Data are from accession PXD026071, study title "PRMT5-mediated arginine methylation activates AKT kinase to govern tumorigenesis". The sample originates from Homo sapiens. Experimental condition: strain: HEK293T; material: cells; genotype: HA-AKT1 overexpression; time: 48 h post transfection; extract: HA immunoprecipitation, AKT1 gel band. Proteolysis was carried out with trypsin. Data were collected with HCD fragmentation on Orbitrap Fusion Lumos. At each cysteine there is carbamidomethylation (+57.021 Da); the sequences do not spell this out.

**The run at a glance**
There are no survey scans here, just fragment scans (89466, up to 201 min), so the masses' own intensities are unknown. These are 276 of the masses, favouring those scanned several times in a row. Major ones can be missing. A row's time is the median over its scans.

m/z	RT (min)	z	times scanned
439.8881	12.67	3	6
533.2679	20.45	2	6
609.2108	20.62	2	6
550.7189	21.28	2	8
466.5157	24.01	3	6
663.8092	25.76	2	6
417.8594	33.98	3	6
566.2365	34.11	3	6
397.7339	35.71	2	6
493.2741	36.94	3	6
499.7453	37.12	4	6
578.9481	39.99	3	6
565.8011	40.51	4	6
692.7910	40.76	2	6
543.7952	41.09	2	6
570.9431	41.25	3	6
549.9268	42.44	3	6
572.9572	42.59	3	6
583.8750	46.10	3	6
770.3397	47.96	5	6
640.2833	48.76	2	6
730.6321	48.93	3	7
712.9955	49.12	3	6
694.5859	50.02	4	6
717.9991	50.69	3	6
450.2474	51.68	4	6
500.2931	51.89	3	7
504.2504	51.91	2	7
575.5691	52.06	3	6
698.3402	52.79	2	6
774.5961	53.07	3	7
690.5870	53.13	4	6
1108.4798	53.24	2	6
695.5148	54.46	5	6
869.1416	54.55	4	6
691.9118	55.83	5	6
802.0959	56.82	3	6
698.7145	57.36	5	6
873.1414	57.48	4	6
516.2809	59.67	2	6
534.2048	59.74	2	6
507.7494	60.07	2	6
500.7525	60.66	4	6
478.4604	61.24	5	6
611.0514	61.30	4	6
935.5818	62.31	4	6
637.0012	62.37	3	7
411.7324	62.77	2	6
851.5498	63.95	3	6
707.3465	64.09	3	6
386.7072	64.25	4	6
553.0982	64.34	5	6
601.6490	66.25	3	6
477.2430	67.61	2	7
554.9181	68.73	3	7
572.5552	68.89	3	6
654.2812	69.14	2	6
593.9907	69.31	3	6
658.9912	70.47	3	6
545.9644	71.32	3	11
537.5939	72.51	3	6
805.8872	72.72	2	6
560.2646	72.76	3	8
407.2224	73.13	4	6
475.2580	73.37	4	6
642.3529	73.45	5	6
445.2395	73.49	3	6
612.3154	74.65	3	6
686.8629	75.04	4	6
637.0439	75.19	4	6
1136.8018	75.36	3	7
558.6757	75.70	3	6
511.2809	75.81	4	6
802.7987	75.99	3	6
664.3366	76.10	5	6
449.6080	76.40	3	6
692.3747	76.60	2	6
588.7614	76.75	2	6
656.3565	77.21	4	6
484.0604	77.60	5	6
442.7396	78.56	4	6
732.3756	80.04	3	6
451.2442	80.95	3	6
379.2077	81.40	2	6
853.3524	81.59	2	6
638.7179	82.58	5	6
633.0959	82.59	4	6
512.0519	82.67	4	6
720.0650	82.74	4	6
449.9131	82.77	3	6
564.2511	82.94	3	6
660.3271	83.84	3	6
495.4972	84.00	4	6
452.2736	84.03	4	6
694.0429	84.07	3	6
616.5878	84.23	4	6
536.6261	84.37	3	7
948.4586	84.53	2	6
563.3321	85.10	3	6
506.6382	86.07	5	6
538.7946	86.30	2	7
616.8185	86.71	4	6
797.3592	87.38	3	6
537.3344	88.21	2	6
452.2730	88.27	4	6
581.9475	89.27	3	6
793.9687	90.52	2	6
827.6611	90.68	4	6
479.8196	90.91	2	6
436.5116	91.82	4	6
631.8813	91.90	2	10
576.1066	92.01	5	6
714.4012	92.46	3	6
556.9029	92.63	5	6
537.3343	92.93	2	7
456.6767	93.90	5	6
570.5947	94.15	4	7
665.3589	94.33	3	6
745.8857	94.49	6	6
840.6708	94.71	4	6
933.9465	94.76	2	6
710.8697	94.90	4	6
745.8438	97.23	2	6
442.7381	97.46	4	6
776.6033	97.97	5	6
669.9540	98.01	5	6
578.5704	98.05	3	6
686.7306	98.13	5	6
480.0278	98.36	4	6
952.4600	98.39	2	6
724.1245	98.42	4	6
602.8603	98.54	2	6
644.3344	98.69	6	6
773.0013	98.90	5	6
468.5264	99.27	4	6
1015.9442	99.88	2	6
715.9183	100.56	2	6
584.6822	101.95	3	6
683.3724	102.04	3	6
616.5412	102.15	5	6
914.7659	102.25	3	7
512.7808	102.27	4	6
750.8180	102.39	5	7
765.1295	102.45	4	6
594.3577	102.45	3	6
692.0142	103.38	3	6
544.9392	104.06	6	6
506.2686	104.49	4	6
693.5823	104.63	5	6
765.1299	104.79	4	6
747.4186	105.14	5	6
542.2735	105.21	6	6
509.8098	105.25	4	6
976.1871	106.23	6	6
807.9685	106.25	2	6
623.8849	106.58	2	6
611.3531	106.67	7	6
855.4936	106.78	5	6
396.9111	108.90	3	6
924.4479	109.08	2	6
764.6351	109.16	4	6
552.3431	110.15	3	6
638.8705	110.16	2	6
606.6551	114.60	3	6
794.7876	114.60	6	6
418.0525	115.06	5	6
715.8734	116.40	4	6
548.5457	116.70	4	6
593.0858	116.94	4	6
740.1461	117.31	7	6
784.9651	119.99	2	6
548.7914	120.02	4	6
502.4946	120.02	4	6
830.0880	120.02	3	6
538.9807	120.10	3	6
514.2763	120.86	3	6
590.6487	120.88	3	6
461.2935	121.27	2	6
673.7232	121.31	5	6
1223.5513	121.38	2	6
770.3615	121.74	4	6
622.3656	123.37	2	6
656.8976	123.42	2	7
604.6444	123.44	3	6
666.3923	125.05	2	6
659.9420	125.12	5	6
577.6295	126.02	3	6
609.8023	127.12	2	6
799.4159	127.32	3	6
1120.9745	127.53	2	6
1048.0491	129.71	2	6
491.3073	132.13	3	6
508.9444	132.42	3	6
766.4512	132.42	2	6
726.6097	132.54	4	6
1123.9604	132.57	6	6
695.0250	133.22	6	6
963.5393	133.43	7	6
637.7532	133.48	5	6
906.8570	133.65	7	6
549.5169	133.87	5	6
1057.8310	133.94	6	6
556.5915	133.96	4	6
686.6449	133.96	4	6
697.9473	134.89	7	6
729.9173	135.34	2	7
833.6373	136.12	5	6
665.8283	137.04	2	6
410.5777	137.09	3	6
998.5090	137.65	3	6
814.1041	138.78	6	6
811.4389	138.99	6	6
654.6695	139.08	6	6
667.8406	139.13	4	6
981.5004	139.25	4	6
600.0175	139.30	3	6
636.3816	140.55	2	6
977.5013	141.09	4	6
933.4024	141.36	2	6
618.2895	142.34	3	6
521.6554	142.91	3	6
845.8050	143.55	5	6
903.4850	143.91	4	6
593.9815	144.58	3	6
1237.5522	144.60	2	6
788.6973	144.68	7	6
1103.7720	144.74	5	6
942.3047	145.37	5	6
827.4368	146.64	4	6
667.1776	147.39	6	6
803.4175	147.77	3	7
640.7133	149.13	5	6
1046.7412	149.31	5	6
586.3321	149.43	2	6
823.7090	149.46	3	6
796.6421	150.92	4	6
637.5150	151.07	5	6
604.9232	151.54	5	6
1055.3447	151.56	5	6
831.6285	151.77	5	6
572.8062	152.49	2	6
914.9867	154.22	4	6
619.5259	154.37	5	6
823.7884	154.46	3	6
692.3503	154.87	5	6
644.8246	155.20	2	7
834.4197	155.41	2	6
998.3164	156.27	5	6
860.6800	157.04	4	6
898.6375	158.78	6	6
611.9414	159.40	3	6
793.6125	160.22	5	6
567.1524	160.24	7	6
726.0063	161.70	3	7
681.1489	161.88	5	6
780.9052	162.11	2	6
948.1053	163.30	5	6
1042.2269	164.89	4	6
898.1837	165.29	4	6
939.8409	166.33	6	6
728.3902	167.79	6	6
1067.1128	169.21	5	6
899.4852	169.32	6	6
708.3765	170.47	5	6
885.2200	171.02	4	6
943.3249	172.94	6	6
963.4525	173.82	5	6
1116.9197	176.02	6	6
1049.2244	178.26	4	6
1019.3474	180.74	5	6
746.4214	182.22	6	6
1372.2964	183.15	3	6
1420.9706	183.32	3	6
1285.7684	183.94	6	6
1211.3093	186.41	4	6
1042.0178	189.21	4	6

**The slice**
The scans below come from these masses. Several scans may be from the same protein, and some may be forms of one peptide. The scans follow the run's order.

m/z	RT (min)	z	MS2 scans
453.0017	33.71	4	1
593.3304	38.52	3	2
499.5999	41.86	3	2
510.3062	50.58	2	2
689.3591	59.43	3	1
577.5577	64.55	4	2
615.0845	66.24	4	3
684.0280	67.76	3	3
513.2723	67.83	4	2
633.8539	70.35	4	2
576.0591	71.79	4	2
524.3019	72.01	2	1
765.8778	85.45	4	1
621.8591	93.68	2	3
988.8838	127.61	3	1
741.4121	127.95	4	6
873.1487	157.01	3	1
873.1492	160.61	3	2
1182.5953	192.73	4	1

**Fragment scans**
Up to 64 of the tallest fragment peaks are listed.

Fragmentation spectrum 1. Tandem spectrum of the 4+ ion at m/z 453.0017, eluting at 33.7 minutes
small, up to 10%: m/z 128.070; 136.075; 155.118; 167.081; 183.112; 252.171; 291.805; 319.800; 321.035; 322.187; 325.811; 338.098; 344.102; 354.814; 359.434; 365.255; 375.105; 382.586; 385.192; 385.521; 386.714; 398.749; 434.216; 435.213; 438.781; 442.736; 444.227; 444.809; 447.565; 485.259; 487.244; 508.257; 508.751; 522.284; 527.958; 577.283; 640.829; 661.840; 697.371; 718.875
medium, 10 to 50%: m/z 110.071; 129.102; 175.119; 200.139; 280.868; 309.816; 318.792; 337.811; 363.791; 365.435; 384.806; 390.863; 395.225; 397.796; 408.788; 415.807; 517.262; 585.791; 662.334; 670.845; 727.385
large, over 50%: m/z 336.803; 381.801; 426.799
Likeliest peptide: NLKLGIHEDSTNRRR
Posterior probability: 0.90
What each peak is: 110.071 -> imm. H | 175.119 -> y1 | 200.139 -> a2 | 386.714 -> y6-NH3^2 | 390.863 -> y9^3 | 395.225 -> y6^2 | 444.227 -> y7-NH3^2 | 447.565 -> y11^3 | 485.259 -> y12^3 | 508.257 -> y8-H2O^2 | 508.751 -> y8-NH3^2 | 517.262 -> y8^2 | 527.958 -> y13^3 | 577.283 -> y9-NH3^2 | 585.791 -> y9^2 | 661.840 -> b12^2 | 662.334 -> y11-NH3^2 | 670.845 -> y11^2 | 718.875 -> y12-NH3^2 | 727.385 -> y12^2

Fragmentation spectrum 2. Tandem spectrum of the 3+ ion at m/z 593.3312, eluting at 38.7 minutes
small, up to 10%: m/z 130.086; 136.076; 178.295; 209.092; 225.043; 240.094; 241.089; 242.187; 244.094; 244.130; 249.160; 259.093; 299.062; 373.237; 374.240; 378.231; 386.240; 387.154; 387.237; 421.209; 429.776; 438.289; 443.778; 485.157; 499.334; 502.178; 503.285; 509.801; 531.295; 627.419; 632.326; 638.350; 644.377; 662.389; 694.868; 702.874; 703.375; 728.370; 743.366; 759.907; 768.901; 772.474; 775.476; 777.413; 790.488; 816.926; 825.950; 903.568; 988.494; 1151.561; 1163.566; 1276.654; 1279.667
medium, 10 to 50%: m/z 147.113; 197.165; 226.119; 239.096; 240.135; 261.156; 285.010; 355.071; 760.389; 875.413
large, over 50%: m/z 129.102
Likeliest peptide: KIKEKYIDQEELNK
Posterior probability: 0.99
What each peak is: 129.102 -> y1-H2O | 130.086 -> y1-NH3 | 136.076 -> imm. Y | 147.113 -> y1 | 242.187 -> b2 | 244.130 -> y2-NH3 | 261.156 -> y2 | 374.240 -> y3 | 386.240 -> int(KEK) | 387.154 -> int(QEE) | 387.237 -> b6-NH3^2 | 421.209 -> int(EKY) | 443.778 -> b7-NH3^2 | 502.178 -> int(DQEE) | 503.285 -> y4 | 509.801 -> b8^2 | 627.419 -> b5 | 632.326 -> y5 | 638.350 -> b10^2 | 702.874 -> b11^2 | 703.375 -> b11^2 13C | 743.366 -> y6-NH3 | 760.389 -> y6 | 768.901 -> y12^2 | 772.474 -> b6-H2O | 790.488 -> b6 | 816.926 -> y13-NH3^2 | 875.413 -> y7 | 903.568 -> b7 | 988.494 -> y8 | 1151.561 -> y9 | 1279.667 -> y10

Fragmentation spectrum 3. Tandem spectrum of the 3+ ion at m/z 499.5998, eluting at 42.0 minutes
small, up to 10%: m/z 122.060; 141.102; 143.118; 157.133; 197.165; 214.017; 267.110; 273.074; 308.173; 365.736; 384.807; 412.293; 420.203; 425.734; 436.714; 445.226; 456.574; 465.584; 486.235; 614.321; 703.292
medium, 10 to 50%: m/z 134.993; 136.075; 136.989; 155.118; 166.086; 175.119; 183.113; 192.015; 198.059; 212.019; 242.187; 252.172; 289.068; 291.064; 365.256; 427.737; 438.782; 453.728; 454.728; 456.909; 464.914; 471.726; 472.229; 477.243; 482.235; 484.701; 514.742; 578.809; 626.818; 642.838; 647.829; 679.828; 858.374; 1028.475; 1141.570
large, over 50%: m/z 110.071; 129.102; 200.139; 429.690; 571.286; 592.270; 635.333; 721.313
Relative to scan 1, this peptide measures about 312.20 Da lighter. Shared peaks include scan 1's y1. Shifted by that mass, divided by the ion's charge: scan 1's y9^2 to 429.690 (y7^2 here), y11^2 to 514.742 (y9^2 here), y12^2 to 571.286 (y10^2 here).
Likeliest peptide: NLKLGIHEDSTNR
Posterior probability: 0.99
What each peak is: 110.071 -> imm. H | 175.119 -> y1 | 200.139 -> a2 | 242.187 -> int(LK) | 267.110 -> int(HE) | 308.173 -> int(GIH) | 412.293 -> int(LKLG) | 429.690 -> y7^2 | 477.243 -> y4 | 486.235 -> y8^2 | 514.742 -> y9^2 | 571.286 -> y10^2 | 592.270 -> y5 | 626.818 -> y11-NH3^2 | 635.333 -> y11^2 | 721.313 -> y6 | 858.374 -> y7 | 1028.475 -> y9 | 1141.570 -> y10

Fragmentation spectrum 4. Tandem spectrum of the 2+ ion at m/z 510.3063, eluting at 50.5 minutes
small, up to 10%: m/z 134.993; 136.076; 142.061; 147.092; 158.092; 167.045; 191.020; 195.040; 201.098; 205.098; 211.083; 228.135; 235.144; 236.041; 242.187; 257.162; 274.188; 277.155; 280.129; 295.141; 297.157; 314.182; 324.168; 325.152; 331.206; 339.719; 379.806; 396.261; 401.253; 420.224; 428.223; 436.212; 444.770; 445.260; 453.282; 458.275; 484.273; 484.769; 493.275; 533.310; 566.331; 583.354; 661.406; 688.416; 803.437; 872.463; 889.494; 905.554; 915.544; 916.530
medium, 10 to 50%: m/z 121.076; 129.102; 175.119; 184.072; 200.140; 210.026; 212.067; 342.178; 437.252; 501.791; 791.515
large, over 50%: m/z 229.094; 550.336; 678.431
Likeliest peptide: NNIKLYVR
Posterior probability: 0.99
What each peak is: 136.076 -> imm. Y | 158.092 -> y1-NH3 | 175.119 -> y1 | 200.140 -> int(NI-CO) | 201.098 -> a2 | 211.083 -> b2-H2O | 212.067 -> b2-NH3 | 228.135 -> int(NI) | 229.094 -> b2 | 242.187 -> int(IK) | 257.162 -> y2-NH3 | 274.188 -> y2 | 277.155 -> int(LY) | 314.182 -> a3 | 324.168 -> b3-H2O | 325.152 -> b3-NH3 | 331.206 -> y5-NH3^2 | 339.719 -> y5^2 | 342.178 -> b3 | 396.261 -> y6^2 | 420.224 -> y3-NH3 | 437.252 -> y3 | 444.770 -> y7-NH3^2 | 453.282 -> y7^2 | 501.791 -> prec-NH3^2 | 533.310 -> y4-NH3 | 550.336 -> y4 | 566.331 -> b5-NH3 | 583.354 -> b5 | 661.406 -> y5-NH3 | 678.431 -> y5 | 791.515 -> y6 | 905.554 -> y7

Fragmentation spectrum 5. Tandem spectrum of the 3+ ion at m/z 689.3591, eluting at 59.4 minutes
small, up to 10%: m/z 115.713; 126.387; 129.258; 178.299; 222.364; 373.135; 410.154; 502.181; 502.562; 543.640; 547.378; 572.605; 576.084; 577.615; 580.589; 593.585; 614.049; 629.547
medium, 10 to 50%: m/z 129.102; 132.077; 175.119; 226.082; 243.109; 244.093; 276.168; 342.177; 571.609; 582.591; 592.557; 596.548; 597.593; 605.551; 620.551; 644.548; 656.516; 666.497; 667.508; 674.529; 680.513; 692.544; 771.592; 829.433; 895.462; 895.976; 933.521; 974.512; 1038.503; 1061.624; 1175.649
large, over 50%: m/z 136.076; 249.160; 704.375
Likeliest peptide: YIDQEELNKTKPIW[Dioxidation]TR
Posterior probability: 0.40
Alternatives: something else 0.60
What each peak is: 136.076 -> imm. Y | 175.119 -> y1 | 249.160 -> a2 | 276.168 -> y2 | 373.135 -> int(DQE) | 502.181 -> int(DQEE) | 704.375 -> y5 | 829.433 -> y13-NH3^2 | 895.462 -> y14^2 | 933.521 -> y7 | 1061.624 -> y8 | 1175.649 -> y9

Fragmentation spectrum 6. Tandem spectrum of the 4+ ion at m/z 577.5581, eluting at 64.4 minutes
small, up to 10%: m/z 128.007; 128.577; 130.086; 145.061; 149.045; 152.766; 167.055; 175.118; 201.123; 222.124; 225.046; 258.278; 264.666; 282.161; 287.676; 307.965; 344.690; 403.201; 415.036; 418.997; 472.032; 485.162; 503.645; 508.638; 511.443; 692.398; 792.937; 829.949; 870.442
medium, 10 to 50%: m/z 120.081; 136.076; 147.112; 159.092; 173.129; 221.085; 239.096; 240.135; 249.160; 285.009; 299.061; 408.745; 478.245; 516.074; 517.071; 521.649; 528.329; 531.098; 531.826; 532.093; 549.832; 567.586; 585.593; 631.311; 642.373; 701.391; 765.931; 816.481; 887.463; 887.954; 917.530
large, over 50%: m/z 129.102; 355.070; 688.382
Likeliest peptide: EKYIDQEELNKTKPIW[Oxidation]TR
Posterior probability: 0.70
Alternatives: something else 0.30
What each peak is: 136.076 -> imm. Y | 159.092 -> imm. W | 175.118 -> y1 | 240.135 -> b2-H2O | 344.690 -> y5^2 | 403.201 -> b3-H2O | 408.745 -> y6^2 | 478.245 -> y3 | 631.311 -> b5-H2O | 688.382 -> y5 | 692.398 -> y11-H2O^2 | 701.391 -> y11^2 | 765.931 -> y12^2 | 816.481 -> y6 | 829.949 -> y13^2 | 887.463 -> y14^2 | 917.530 -> y7

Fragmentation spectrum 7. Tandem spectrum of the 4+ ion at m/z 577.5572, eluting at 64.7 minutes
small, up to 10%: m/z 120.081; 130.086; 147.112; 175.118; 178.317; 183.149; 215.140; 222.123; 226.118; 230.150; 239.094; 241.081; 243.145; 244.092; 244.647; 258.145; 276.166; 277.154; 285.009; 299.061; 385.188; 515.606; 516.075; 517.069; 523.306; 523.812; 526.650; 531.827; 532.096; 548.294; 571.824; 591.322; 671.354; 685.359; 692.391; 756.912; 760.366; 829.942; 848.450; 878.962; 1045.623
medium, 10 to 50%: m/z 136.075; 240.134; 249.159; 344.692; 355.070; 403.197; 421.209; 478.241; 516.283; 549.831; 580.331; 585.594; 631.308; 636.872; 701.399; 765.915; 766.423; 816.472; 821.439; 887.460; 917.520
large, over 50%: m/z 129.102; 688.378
Likeliest peptide: EKYIDQEELNKTKPIW[Oxidation]TR
Posterior probability: 0.90
What each peak is: 136.075 -> imm. Y | 175.118 -> y1 | 230.150 -> a2 | 240.134 -> b2-H2O | 243.145 -> int(NK) | 244.092 -> int(DQ) | 249.159 -> int(YI-CO) | 258.145 -> b2 | 276.166 -> y2 | 277.154 -> int(YI) | 344.692 -> y5^2 | 403.197 -> b3-H2O | 421.209 -> b3 | 478.241 -> y3 | 516.283 -> b4-H2O | 523.306 -> y8^2 | 523.812 -> y8^2 13C | 571.824 -> y9-NH3^2 | 580.331 -> y9^2 | 591.322 -> y4 | 631.308 -> b5-H2O | 636.872 -> y10^2 | 671.354 -> y5-NH3 | 688.378 -> y5 | 692.391 -> y11-H2O^2 | 701.399 -> y11^2 | 756.912 -> y12-H2O^2 | 765.915 -> y12^2 | 766.423 -> y12^2 13C | 816.472 -> y6 | 821.439 -> y13-NH3^2 | 829.942 -> y13^2 | 887.460 -> y14^2 | 917.520 -> y7 | 1045.623 -> y8

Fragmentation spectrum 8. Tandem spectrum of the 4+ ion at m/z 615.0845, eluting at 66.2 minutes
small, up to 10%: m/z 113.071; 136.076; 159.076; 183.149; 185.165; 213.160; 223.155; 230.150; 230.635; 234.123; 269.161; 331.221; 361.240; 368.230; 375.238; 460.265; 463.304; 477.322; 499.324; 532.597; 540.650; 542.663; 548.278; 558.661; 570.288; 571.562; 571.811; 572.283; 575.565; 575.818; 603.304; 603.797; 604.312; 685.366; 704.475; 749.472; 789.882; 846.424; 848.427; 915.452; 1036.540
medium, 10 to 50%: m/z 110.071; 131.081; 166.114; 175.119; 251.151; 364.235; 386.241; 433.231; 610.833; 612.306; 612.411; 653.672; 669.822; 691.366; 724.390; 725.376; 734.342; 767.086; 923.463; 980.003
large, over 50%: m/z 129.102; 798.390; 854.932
Likeliest peptide: GTKVILHLKEDQTEYLEERR
Posterior probability: 0.99
What each peak is: 110.071 -> imm. H | 131.081 -> a2 | 136.076 -> imm. Y | 159.076 -> b2 | 166.114 -> y2^2 | 175.119 -> y1 | 185.165 -> int(VI-CO) | 213.160 -> int(VI) | 223.155 -> int(LH-CO) | 230.150 -> int(TK) | 230.635 -> y3^2 | 251.151 -> int(LH) | 269.161 -> b3-H2O | 331.221 -> y2 | 364.235 -> int(ILH) | 368.230 -> b4-H2O | 375.238 -> b7^2 | 386.241 -> b4 | 433.231 -> y6^2 | 460.265 -> y3 | 463.304 -> int(VILH) | 477.322 -> int(ILHL) | 499.324 -> b5 | 532.597 -> y12^3 | 548.278 -> y8^2 | 570.288 -> y13^3 | 572.283 -> y4-NH3 | 575.565 -> y18^4 | 575.818 -> y18^4 13C | 603.304 -> y9-H2O^2 | 603.797 -> y9-NH3^2 | 610.833 -> prec-NH3^4 | 612.306 -> y9^2 | 612.411 -> b6 | 653.672 -> y15^3 | 669.822 -> y10^2 | 685.366 -> y5-NH3 | 691.366 -> y16^3 | 724.390 -> y17^3 | 734.342 -> y11^2 | 749.472 -> b7 | 767.086 -> y18^3 | 789.882 -> y12-NH3^2 | 798.390 -> y12^2 | 846.424 -> y13-NH3^2 | 848.427 -> y6-NH3 | 854.932 -> y13^2 | 923.463 -> y14^2 | 980.003 -> y15^2 | 1036.540 -> y16^2

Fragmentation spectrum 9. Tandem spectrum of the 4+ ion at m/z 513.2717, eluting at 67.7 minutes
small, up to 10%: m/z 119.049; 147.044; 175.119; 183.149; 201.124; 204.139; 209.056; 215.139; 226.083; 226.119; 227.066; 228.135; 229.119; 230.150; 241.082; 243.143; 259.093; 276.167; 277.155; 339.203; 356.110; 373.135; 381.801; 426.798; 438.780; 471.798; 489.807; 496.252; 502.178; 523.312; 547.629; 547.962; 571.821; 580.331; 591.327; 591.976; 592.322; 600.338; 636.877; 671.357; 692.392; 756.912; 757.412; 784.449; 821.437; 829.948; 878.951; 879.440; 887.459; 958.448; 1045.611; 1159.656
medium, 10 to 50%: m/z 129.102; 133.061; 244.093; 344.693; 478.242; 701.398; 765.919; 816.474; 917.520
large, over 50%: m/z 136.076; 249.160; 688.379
Against scan 7, the neutral mass is about 257.14 Da lighter. Recurring here: that scan's y8, y8^2, y9^2, y10^2, y11^2, y12^2, y13^2 and y14^2.
Likeliest peptide: YIDQEELNKTKPIW[Oxidation]TR
Posterior probability: 0.90
What each peak is: 136.076 -> imm. Y | 175.119 -> y1 | 201.124 -> int(ID-CO) | 228.135 -> int(LN) | 229.119 -> int(ID) | 230.150 -> int(KT) | 241.082 -> int(EE-H2O) | 243.143 -> int(NK) | 244.093 -> int(DQ) | 249.160 -> a2 | 259.093 -> int(EE) | 276.167 -> y2 | 277.155 -> b2 | 344.693 -> y5^2 | 373.135 -> int(DQE) | 478.242 -> y3 | 502.178 -> int(DQEE) | 523.312 -> y8^2 | 571.821 -> y9-NH3^2 | 580.331 -> y9^2 | 591.327 -> y4 | 591.976 -> y14^3 | 636.877 -> y10^2 | 671.357 -> y5-NH3 | 688.379 -> y5 | 692.392 -> y11-H2O^2 | 701.398 -> y11^2 | 756.912 -> y12-H2O^2 | 757.412 -> y12-NH3^2 | 765.919 -> y12^2 | 816.474 -> y6 | 821.437 -> y13-NH3^2 | 829.948 -> y13^2 | 878.951 -> b14-H2O^2 | 879.440 -> b14-NH3^2 | 887.459 -> y14^2 | 917.520 -> y7 | 1045.611 -> y8 | 1159.656 -> y9

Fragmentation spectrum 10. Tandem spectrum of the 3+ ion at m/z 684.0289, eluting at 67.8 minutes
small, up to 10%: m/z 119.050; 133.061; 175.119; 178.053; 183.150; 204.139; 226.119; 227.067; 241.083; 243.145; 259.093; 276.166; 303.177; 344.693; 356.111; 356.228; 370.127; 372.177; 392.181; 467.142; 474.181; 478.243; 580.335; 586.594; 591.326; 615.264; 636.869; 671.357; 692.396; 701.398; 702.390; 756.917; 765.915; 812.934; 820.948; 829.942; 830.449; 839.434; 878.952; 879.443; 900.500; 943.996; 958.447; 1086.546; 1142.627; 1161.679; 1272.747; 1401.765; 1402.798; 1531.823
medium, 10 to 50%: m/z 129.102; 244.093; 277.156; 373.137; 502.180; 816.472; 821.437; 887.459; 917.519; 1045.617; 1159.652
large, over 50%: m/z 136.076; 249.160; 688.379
Same neutral mass as scan 9, at another charge and at about the same time. The peaks in common include scan 9's y8, y9, y9^2, y10^2, y11^2, y12^2, y13^2 and y14^2.
Likeliest peptide: YIDQEELNKTKPIW[Oxidation]TR
Posterior probability: 0.90
What each peak is: 136.076 -> imm. Y | 175.119 -> y1 | 241.083 -> int(EE-H2O) | 243.145 -> int(NK) | 244.093 -> int(DQ) | 249.160 -> a2 | 259.093 -> int(EE) | 276.166 -> y2 | 277.156 -> b2 | 344.693 -> y5^2 | 356.228 -> int(LNK) | 372.177 -> int(EEL) | 373.137 -> int(DQE) | 392.181 -> b3 | 478.243 -> y3 | 502.180 -> int(DQEE) | 580.335 -> y9^2 | 591.326 -> y4 | 636.869 -> y10^2 | 671.357 -> y5-NH3 | 688.379 -> y5 | 692.396 -> y11-H2O^2 | 701.398 -> y11^2 | 756.917 -> y12-H2O^2 | 765.915 -> y12^2 | 816.472 -> y6 | 820.948 -> y13-H2O^2 | 821.437 -> y13-NH3^2 | 829.942 -> y13^2 | 830.449 -> y13^2 13C | 878.952 -> b14-H2O^2 | 879.443 -> b14-NH3^2 | 887.459 -> y14^2 | 900.500 -> y7-NH3 | 917.519 -> y7 | 943.996 -> y15^2 | 1045.617 -> y8 | 1142.627 -> y9-NH3 | 1159.652 -> y9 | 1272.747 -> y10 | 1401.765 -> y11

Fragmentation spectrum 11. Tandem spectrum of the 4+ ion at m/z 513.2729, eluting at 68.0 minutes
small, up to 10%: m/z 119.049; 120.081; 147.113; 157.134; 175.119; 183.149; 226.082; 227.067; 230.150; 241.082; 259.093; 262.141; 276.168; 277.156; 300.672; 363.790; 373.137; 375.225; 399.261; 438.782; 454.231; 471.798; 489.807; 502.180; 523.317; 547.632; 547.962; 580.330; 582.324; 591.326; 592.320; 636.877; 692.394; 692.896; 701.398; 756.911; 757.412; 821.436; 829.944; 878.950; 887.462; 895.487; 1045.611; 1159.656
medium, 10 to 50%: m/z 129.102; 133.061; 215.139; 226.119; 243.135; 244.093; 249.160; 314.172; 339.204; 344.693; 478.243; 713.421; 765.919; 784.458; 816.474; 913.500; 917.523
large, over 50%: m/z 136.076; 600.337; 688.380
Same neutral mass as scan 10, at another charge and at about the same time. The peaks in common include scan 10's y8, y9, y9^2, y10^2, y11^2, y12^2, y13^2 and y14^2.
Likeliest peptide: YIDQEELNKTKPIW[Oxidation]TR
Posterior probability: 0.90
What each peak is: 136.076 -> imm. Y | 175.119 -> y1 | 215.139 -> int(EL-CO) | 230.150 -> int(KT) | 241.082 -> int(EE-H2O) | 243.135 -> int(EL) | 244.093 -> int(DQ) | 249.160 -> a2 | 259.093 -> int(EE) | 276.168 -> y2 | 277.156 -> b2 | 344.693 -> y5^2 | 373.137 -> int(DQE) | 478.243 -> y3 | 502.180 -> int(DQEE) | 523.317 -> y8^2 | 580.330 -> y9^2 | 591.326 -> y4 | 636.877 -> y10^2 | 688.380 -> y5 | 692.394 -> y11-H2O^2 | 692.896 -> y11-H2O^2 13C | 701.398 -> y11^2 | 756.911 -> y12-H2O^2 | 757.412 -> y12-NH3^2 | 765.919 -> y12^2 | 816.474 -> y6 | 821.436 -> y13-NH3^2 | 829.944 -> y13^2 | 878.950 -> b14-H2O^2 | 887.462 -> y14^2 | 917.523 -> y7 | 1045.611 -> y8 | 1159.656 -> y9

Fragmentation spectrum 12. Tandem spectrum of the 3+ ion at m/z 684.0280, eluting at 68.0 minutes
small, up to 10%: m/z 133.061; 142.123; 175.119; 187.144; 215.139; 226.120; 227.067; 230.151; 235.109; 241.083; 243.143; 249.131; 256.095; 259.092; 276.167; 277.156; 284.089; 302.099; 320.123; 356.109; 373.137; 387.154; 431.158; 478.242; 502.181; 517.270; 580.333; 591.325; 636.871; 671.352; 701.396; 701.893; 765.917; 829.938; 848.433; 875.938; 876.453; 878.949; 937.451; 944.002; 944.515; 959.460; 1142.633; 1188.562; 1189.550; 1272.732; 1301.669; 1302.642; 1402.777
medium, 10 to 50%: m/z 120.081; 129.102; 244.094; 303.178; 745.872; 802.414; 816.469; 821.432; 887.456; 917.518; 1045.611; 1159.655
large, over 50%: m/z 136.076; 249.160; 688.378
Same neutral mass as scan 11, at another charge and at about the same time. The peaks in common include that scan's y8, y9, y9^2, y10^2, y11^2, y12^2, y13^2 and y14^2.
Likeliest peptide: YIDQEELNKTKPIW[Oxidation]TR
Posterior probability: 0.90
What each peak is: 136.076 -> imm. Y | 175.119 -> y1 | 230.151 -> int(KT) | 241.083 -> int(EE-H2O) | 243.143 -> int(NK) | 244.094 -> int(DQ) | 249.160 -> a2 | 259.092 -> int(EE) | 276.167 -> y2 | 277.156 -> b2 | 373.137 -> int(DQE) | 387.154 -> int(QEE) | 478.242 -> y3 | 502.181 -> int(DQEE) | 580.333 -> y9^2 | 591.325 -> y4 | 636.871 -> y10^2 | 671.352 -> y5-NH3 | 688.378 -> y5 | 701.396 -> y11^2 | 701.893 -> y11^2 13C | 765.917 -> y12^2 | 816.469 -> y6 | 821.432 -> y13-NH3^2 | 829.938 -> y13^2 | 878.949 -> b14-H2O^2 | 887.456 -> y14^2 | 917.518 -> y7 | 944.002 -> y15^2 | 1045.611 -> y8 | 1142.633 -> y9-NH3 | 1159.655 -> y9 | 1272.732 -> y10

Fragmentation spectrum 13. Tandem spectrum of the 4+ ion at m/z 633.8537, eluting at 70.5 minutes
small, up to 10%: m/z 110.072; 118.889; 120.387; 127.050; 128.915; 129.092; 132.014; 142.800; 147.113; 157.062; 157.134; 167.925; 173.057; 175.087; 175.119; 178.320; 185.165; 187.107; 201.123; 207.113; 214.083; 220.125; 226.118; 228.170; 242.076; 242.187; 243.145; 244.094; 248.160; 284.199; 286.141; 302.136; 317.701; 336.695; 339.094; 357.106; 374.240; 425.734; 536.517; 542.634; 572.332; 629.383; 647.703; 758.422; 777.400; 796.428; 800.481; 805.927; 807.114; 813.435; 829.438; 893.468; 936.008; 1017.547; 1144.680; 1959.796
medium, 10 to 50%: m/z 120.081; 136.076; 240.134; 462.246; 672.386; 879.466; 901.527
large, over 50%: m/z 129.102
Likeliest peptide: IKEKYIDQEELNKTKPIWTR
Posterior probability: 0.99
What each peak is: 136.076 -> imm. Y | 175.119 -> y1 | 242.187 -> b2 | 336.695 -> y5^2 | 462.246 -> y3 | 572.332 -> y9^2 | 672.386 -> y5 | 800.481 -> y6 | 807.114 -> y19^3 | 813.435 -> y13-NH3^2 | 879.466 -> y14^2 | 901.527 -> y7 | 936.008 -> y15^2 | 1017.547 -> y16^2

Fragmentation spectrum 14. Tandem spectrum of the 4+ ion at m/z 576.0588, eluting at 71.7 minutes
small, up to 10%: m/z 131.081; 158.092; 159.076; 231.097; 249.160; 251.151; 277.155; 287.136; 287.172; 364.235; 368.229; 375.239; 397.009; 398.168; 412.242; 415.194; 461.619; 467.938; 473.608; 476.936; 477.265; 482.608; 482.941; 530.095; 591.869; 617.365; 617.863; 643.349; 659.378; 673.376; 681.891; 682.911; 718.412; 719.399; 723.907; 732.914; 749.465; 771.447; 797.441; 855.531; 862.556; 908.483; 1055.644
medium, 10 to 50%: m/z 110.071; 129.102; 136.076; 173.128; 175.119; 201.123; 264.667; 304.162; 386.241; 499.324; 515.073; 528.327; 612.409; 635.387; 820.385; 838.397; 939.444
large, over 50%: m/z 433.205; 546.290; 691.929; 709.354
Against scan 8, the neutral mass is about 156.10 Da lighter. Recurring here: that scan's b2, b4, b5, b6, b7, b7^2 and y1. Moved by the same mass: that scan's y3 to 304.162 (y2 here).
Likeliest peptide: GTKVILHLKEDQTEYLEER
Posterior probability: 0.99
What each peak is: 110.071 -> imm. H | 131.081 -> a2 | 136.076 -> imm. Y | 158.092 -> y1-NH3 | 159.076 -> b2 | 175.119 -> y1 | 231.097 -> int(TE) | 249.160 -> int(YL-CO) | 251.151 -> int(LH) | 277.155 -> int(YL) | 287.136 -> y2-NH3 | 287.172 -> b3 | 304.162 -> y2 | 364.235 -> int(ILH) | 368.229 -> b4-H2O | 375.239 -> b7^2 | 386.241 -> b4 | 412.242 -> b11^3 | 415.194 -> y3-H2O | 433.205 -> y3 | 499.324 -> b5 | 546.290 -> y4 | 612.409 -> b6 | 617.863 -> b11^2 | 673.376 -> b12-NH3^2 | 681.891 -> b12^2 | 709.354 -> y5 | 723.907 -> b13-NH3^2 | 749.465 -> b7 | 820.385 -> y6-H2O | 838.397 -> y6 | 862.556 -> b8 | 939.444 -> y7

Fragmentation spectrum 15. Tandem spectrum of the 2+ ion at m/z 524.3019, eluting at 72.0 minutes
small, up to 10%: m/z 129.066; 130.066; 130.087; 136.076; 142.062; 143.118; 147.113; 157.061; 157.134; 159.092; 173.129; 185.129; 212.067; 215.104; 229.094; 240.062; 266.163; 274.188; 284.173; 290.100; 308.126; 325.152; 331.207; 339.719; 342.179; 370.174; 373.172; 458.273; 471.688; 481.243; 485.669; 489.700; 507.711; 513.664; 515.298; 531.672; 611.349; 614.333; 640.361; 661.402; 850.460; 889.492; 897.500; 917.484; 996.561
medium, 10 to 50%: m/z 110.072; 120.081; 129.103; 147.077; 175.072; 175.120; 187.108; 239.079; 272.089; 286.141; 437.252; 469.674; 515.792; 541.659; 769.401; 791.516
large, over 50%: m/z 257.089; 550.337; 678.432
Against scan 4, this peptide measures about 27.99 Da heavier. Recurring here: scan 4's y1, y2, y3, y4, y5, y5^2 and y6. Shifted by that mass: that scan's b2 to 257.089, b3 to 370.174, b5 to 611.349.
Likeliest peptide: [Formyl]-NNIKLYVR
Posterior probability: 0.85
Alternatives: something else 0.15
What each peak is: 136.076 -> imm. Y | 175.120 -> y1 | 229.094 -> a2 | 239.079 -> b2-H2O | 240.062 -> b2-NH3 | 257.089 -> b2 | 274.188 -> y2 | 331.207 -> y5-NH3^2 | 339.719 -> y5^2 | 342.179 -> a3 | 370.174 -> b3 | 437.252 -> y3 | 481.243 -> b4-NH3 | 515.298 -> prec-H2O^2 | 515.792 -> prec-NH3^2 | 550.337 -> y4 | 611.349 -> b5 | 661.402 -> y5-NH3 | 678.432 -> y5 | 791.516 -> y6

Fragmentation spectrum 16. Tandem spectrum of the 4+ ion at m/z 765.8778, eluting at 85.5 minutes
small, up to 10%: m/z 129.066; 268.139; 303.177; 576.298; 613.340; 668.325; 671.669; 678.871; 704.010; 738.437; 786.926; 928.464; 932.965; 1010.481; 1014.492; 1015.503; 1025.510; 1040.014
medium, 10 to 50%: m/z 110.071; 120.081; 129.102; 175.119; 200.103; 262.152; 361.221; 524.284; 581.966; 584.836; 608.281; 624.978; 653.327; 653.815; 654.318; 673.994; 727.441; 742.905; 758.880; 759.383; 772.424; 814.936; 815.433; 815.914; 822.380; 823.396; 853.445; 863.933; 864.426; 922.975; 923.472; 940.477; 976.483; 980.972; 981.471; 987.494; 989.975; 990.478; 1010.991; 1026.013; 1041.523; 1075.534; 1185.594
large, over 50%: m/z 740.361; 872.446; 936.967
Likeliest peptide: RLSELLRYHTSQSGDEM[Oxidation]TSLSEYVSR
Posterior probability: 0.99
What each peak is: 110.071 -> imm. H | 175.119 -> y1 | 262.152 -> y2 | 361.221 -> y3 | 524.284 -> y4 | 581.966 -> b15^3 | 584.836 -> b9^2 | 624.978 -> b16^3 | 653.327 -> y5 | 673.994 -> b17^3 | 678.871 -> b11^2 | 740.361 -> y6 | 742.905 -> b12^2 | 814.936 -> b14^2 | 815.433 -> b14^2 13C | 853.445 -> y7 | 863.933 -> b15-NH3^2 | 872.446 -> b15^2 | 936.967 -> b16^2 | 940.477 -> y8 | 1010.481 -> b17^2 | 1010.991 -> b17^2 13C | 1041.523 -> y9

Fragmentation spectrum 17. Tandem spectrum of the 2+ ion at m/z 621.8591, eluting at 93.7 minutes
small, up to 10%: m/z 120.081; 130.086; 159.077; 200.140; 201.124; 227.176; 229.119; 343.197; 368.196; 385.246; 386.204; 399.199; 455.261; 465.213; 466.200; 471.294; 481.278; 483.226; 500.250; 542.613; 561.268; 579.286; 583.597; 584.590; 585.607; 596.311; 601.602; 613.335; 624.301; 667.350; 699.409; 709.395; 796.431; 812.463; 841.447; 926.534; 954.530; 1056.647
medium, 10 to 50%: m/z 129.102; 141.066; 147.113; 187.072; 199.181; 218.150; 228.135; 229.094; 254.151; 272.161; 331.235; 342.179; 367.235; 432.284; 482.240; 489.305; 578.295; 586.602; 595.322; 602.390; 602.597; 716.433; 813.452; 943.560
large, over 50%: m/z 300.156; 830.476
Likeliest peptide: ADLINNLGTIAK
Posterior probability: 0.99
What each peak is: 129.102 -> y1-H2O | 130.086 -> y1-NH3 | 147.113 -> y1 | 159.077 -> a2 | 187.072 -> b2 | 199.181 -> int(LI-CO) | 200.140 -> y2-H2O | 201.124 -> y2-NH3 | 218.150 -> y2 | 227.176 -> int(LI) | 228.135 -> int(IN) | 229.094 -> int(NN) | 229.119 -> int(DL) | 272.161 -> a3 | 300.156 -> b3 | 331.235 -> y3 | 342.179 -> int(INN) | 343.197 -> int(GTIA) | 385.246 -> int(LGTI) | 386.204 -> int(NLGT) | 399.199 -> int(NNLG) | 432.284 -> y4 | 455.261 -> int(LINN) | 471.294 -> y5-H2O | 489.305 -> y5 | 602.390 -> y6 | 624.301 -> b6-NH3 | 699.409 -> y7-NH3 | 716.433 -> y7 | 812.463 -> y8-H2O | 813.452 -> y8-NH3 | 830.476 -> y8 | 926.534 -> y9-NH3 | 943.560 -> y9 | 1056.647 -> y10

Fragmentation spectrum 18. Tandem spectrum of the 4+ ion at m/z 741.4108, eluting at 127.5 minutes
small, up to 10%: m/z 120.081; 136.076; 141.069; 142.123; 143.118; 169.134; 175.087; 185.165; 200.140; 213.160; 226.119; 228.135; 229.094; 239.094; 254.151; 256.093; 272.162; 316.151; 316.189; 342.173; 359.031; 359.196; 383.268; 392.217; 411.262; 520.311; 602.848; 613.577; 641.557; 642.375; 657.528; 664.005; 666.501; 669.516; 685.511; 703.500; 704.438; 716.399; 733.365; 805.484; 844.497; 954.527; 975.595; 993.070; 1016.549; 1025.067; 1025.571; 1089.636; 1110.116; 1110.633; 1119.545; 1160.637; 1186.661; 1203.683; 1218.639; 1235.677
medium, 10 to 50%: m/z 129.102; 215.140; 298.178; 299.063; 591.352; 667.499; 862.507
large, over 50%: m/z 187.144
Likeliest peptide: TLTIVDTGIGM[Oxidation]TKADLINNLGTIAKSGTK
Posterior probability: 0.50
Alternatives: TLTLVDTGIGM[Oxidation]TKADLINNLGTIAKSGTK 0.50
I/L variants: identical fragment masses.
What each peak is for the first candidate: 129.102 -> y1-H2O | 185.165 -> int(IV-CO) | 187.144 -> a2 | 200.140 -> int(KA) | 213.160 -> int(IV) | 215.140 -> b2 | 228.135 -> int(IN) | 229.094 -> int(NN) | 254.151 -> int(TGI-H2O) | 272.162 -> int(TGI) | 298.178 -> b3-H2O | 316.151 -> int(VDT) | 316.189 -> b3 | 392.217 -> y4 | 411.262 -> b4-H2O | 520.311 -> y5 | 591.352 -> y6 | 704.438 -> y7 | 805.484 -> y8 | 844.497 -> y9-H2O | 862.507 -> y9 | 954.527 -> y28^3 | 975.595 -> y10 | 993.070 -> y20-CH4SO^2 | 1016.549 -> y20-NH3^2 | 1025.067 -> y20^2 | 1025.571 -> y20^2 13C | 1089.636 -> y11 | 1110.116 -> y22^2 | 1160.637 -> y23^2 | 1186.661 -> b23^2 | 1203.683 -> y12

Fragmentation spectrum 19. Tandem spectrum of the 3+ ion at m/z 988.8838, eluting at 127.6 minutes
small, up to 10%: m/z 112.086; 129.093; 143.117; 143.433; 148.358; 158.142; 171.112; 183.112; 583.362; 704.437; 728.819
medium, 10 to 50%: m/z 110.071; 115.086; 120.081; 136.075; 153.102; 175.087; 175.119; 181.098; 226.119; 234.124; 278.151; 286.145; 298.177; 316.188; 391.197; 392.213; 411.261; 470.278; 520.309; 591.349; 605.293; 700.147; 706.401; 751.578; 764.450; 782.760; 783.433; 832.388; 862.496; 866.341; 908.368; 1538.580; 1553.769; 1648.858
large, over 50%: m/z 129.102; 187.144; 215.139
Likeliest peptide: TLTIVDTGIGM[Oxidation]TKADLINNLGTIAKSGTK at M+2
Posterior probability: 0.45
Alternatives: TLTLVDTGIGM[Oxidation]TKADLINNLGTIAKSGTK at M+2 0.45
I/L variants: identical fragment masses.
What each peak is for the first candidate: 129.102 -> y1-H2O | 187.144 -> a2 | 215.139 -> b2 | 298.177 -> b3-H2O | 316.188 -> b3 | 392.213 -> y4 | 411.261 -> b4-H2O | 520.309 -> y5 | 591.349 -> y6 | 704.437 -> y7 | 783.433 -> b8-H2O | 862.496 -> y9

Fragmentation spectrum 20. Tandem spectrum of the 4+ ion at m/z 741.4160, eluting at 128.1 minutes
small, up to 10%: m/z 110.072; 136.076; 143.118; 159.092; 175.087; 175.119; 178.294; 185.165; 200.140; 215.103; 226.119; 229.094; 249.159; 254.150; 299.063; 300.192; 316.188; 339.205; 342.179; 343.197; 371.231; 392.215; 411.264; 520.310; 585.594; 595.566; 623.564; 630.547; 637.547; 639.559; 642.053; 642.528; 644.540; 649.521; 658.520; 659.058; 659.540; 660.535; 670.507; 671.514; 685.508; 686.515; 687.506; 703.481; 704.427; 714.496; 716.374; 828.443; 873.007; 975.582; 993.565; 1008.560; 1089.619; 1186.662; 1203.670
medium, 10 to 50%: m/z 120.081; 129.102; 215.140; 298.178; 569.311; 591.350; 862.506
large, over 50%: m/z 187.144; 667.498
Likeliest peptide: TLTIVDTGIGM[Oxidation]TKADLINNLGTIAKSGTK
Posterior probability: 0.45
Alternatives: TLTLVDTGIGM[Oxidation]TKADLINNLGTIAKSGTK 0.45
I/L variants: identical fragment masses.
What each peak is for the first candidate: 129.102 -> y1-H2O | 187.144 -> a2 | 200.140 -> int(KA) | 215.103 -> int(VD) | 215.140 -> b2 | 229.094 -> int(NN) | 298.178 -> b3-H2O | 316.188 -> b3 | 342.179 -> int(INN) | 343.197 -> int(GTIA) | 392.215 -> y4 | 411.264 -> b4-H2O | 520.310 -> y5 | 591.350 -> y6 | 704.427 -> y7 | 862.506 -> y9 | 975.582 -> y10 | 1089.619 -> y11 | 1186.662 -> b23^2 | 1203.670 -> y12

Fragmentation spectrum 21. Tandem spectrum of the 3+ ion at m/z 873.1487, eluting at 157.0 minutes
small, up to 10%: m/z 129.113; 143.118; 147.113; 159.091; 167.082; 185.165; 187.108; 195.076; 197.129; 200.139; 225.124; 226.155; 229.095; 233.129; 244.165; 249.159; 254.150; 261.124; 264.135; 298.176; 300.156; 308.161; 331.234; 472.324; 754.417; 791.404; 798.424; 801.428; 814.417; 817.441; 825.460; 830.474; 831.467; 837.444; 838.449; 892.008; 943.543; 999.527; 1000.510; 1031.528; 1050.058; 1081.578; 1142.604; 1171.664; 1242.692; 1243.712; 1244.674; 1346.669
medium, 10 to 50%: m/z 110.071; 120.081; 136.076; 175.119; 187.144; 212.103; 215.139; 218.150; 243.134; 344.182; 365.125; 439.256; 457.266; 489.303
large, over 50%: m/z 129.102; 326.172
Likeliest peptide: [Formyl]-TLTIVDTGIGM[Oxidation]TKADLINNLGTIAK
Posterior probability: 0.45
Alternatives: [Formyl]-TLTLVDTGIGM[Oxidation]TKADLINNLGTIAK 0.45
I/L variants: identical fragment masses.
What each peak is for the first candidate: 129.102 -> y1-H2O | 147.113 -> y1 | 200.139 -> y2-H2O | 215.139 -> a2 | 218.150 -> y2 | 225.124 -> b2-H2O | 229.095 -> int(NN) | 243.134 -> b2 | 300.156 -> int(ADL) | 326.172 -> b3-H2O | 331.234 -> y3 | 344.182 -> b3 | 439.256 -> b4-H2O | 457.266 -> b4 | 489.303 -> y5 | 801.428 -> y15-NH3^2 | 830.474 -> y8 | 838.449 -> y16^2 | 943.543 -> y9 | 999.527 -> b10 | 1171.664 -> y11 | 1242.692 -> y12 | 1244.674 -> y24^2

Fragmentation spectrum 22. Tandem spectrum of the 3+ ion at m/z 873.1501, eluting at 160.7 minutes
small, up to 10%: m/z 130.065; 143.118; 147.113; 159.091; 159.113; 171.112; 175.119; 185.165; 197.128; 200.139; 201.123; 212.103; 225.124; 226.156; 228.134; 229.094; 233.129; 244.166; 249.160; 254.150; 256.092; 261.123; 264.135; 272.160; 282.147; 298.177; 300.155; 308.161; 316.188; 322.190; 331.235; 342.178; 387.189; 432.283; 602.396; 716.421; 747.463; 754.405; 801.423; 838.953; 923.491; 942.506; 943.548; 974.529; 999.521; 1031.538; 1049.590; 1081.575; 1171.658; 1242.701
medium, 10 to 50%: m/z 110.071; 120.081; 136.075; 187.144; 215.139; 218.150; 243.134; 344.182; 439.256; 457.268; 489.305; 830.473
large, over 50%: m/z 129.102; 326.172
Likeliest peptide: [Formyl]-TLTIVDTGIGM[Oxidation]TKADLINNLGTIAK
Posterior probability: 0.45
Alternatives: [Formyl]-TLTLVDTGIGM[Oxidation]TKADLINNLGTIAK 0.45
I/L variants: identical fragment masses.
What each peak is for the first candidate: 129.102 -> y1-H2O | 143.118 -> int(GI-CO) | 147.113 -> y1 | 171.112 -> int(GI) | 200.139 -> y2-H2O | 201.123 -> y2-NH3 | 215.139 -> a2 | 218.150 -> y2 | 225.124 -> b2-H2O | 228.134 -> int(IN) | 229.094 -> int(NN) | 243.134 -> b2 | 254.150 -> int(TGI-H2O) | 272.160 -> int(TGI) | 300.155 -> int(ADL) | 316.188 -> a3 | 326.172 -> b3-H2O | 331.235 -> y3 | 342.178 -> int(INN) | 344.182 -> b3 | 387.189 -> int(DTGI) | 432.283 -> y4 | 439.256 -> b4-H2O | 457.268 -> b4 | 489.305 -> y5 | 602.396 -> y6 | 716.421 -> y7 | 754.405 -> b7-H2O | 801.423 -> y15-NH3^2 | 830.473 -> y8 | 923.491 -> y18^2 | 942.506 -> b9 | 943.548 -> y9 | 999.521 -> b10 | 1031.538 -> y20^2 | 1171.658 -> y11 | 1242.701 -> y12

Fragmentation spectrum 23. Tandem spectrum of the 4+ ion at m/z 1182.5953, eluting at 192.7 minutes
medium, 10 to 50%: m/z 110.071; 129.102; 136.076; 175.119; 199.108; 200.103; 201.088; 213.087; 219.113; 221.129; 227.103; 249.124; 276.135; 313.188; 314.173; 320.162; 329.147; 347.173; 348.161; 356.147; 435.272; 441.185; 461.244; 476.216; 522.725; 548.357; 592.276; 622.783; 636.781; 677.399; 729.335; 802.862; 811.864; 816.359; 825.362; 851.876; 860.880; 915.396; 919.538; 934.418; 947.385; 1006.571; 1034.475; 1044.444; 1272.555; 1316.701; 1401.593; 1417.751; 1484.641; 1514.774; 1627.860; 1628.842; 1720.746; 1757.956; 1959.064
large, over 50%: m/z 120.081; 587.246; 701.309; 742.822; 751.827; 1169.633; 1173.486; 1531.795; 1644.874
Likeliest peptide: PEEVHHGEEEVETFAFQAEIAQLM[Oxidation]SLIINTFYSNKEIFLR at M+2
Posterior probability: 0.95
What each peak is: 110.071 -> imm. H | 120.081 -> imm. F | 136.076 -> imm. Y | 175.119 -> y1 | 199.108 -> a2 | 200.103 -> int(QA) | 201.088 -> int(AE) | 219.113 -> int(FA) | 221.129 -> int(TF-CO) | 227.103 -> b2 | 249.124 -> int(TF) | 276.135 -> int(FQ) | 313.188 -> int(IAQ) | 314.173 -> int(AEI) | 320.162 -> int(TFA) | 329.147 -> int(QAE) | 347.173 -> int(AFQ) | 348.161 -> int(LM[Oxidation]S) | 356.147 -> b3 | 435.272 -> y3 | 461.244 -> int(LM[Oxidation]SL) | 476.216 -> int(FQAE) | 522.725 -> b9^2 | 548.357 -> y4 | 587.246 -> b10^2 | 592.276 -> b5 | 636.781 -> b11^2 | 677.399 -> y5 | 701.309 -> b12^2 | 729.335 -> b6 | 742.822 -> b13-H2O^2 | 751.827 -> b13^2 | 816.359 -> b14-H2O^2 | 825.362 -> b14^2 | 851.876 -> b15-H2O^2 | 860.880 -> b15^2 | 915.396 -> b8 | 919.538 -> y7 | 934.418 -> b16^2 | 1006.571 -> y8 | 1044.444 -> b9 | 1169.633 -> y9 | 1173.486 -> b10 | 1272.555 -> b11 | 1316.701 -> y10 | 1401.593 -> b12 | 1417.751 -> y11 | 1484.641 -> b13-H2O | 1514.774 -> y12-NH3 | 1531.795 -> y12 | 1627.860 -> y13-NH3 | 1644.874 -> y13 | 1720.746 -> b15 | 1757.956 -> y14

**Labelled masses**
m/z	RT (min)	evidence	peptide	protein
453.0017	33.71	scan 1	NLKLGIHEDSTNRRR	HSP90AB1
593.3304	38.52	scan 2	KIKEKYIDQEELNK	HSP90AB1 (or a close relative)
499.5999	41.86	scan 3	NLKLGIHEDSTNR	HSP90AB1
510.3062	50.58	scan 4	NNIKLYVR	HSP90AB1 (or a close relative)
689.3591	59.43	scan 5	YIDQEELNKTKPIW[Dioxidation]TR (only a guess)	HSP90AB1 (or a close relative), if the peptide is right
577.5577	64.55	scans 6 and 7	EKYIDQEELNKTKPIW[Oxidation]TR	HSP90AB1 (or a close relative)
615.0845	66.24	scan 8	GTKVILHLKEDQTEYLEERR	HSP90AB1 (or a close relative)
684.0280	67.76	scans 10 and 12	YIDQEELNKTKPIW[Oxidation]TR	HSP90AB1 (or a close relative)
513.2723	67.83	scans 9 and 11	YIDQEELNKTKPIW[Oxidation]TR	HSP90AB1 (or a close relative)
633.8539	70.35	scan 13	IKEKYIDQEELNKTKPIWTR	HSP90AB1 (or a close relative)
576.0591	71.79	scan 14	GTKVILHLKEDQTEYLEER	HSP90AB1 (or a close relative)
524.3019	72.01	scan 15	[Formyl]-NNIKLYVR	HSP90AB1 (or a close relative)
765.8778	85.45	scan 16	RLSELLRYHTSQSGDEM[Oxidation]TSLSEYVSR	HSP90AB1
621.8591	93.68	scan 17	ADLINNLGTIAK	HSP90AB1 (or a close relative)
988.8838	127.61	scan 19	TLTIVDTGIGM[Oxidation]TKADLINNLGTIAKSGTK at M+2 (I or L uncertain)	HSP90AB1 (or a close relative)
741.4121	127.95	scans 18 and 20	TLTIVDTGIGM[Oxidation]TKADLINNLGTIAKSGTK (I or L uncertain)	HSP90AB1 (or a close relative)
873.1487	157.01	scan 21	[Formyl]-TLTIVDTGIGM[Oxidation]TKADLINNLGTIAK (I or L uncertain)	HSP90AB1 (or a close relative)
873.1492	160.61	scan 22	[Formyl]-TLTIVDTGIGM[Oxidation]TKADLINNLGTIAK (I or L uncertain)	HSP90AB1 (or a close relative)
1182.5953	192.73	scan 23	PEEVHHGEEEVETFAFQAEIAQLM[Oxidation]SLIINTFYSNKEIFLR at M+2	HSP90AB1

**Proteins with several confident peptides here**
- Scans 1, 2, 3, 4, 7, 8, 9, 10, 11, 12, 13, 14, 15, 16, 17, 18, 19, 20, 21, 22 and 23: 14 peptides of Heat shock protein HSP 90-beta (HSP90AB1, P08238). These scans cover residues 2-41, 83-111, 178-197, 271-291, 351-358 and 436-475 of its 724 residues. 10 of the peptides could also come from a close relative. Scans 5 and 6 may belong here too.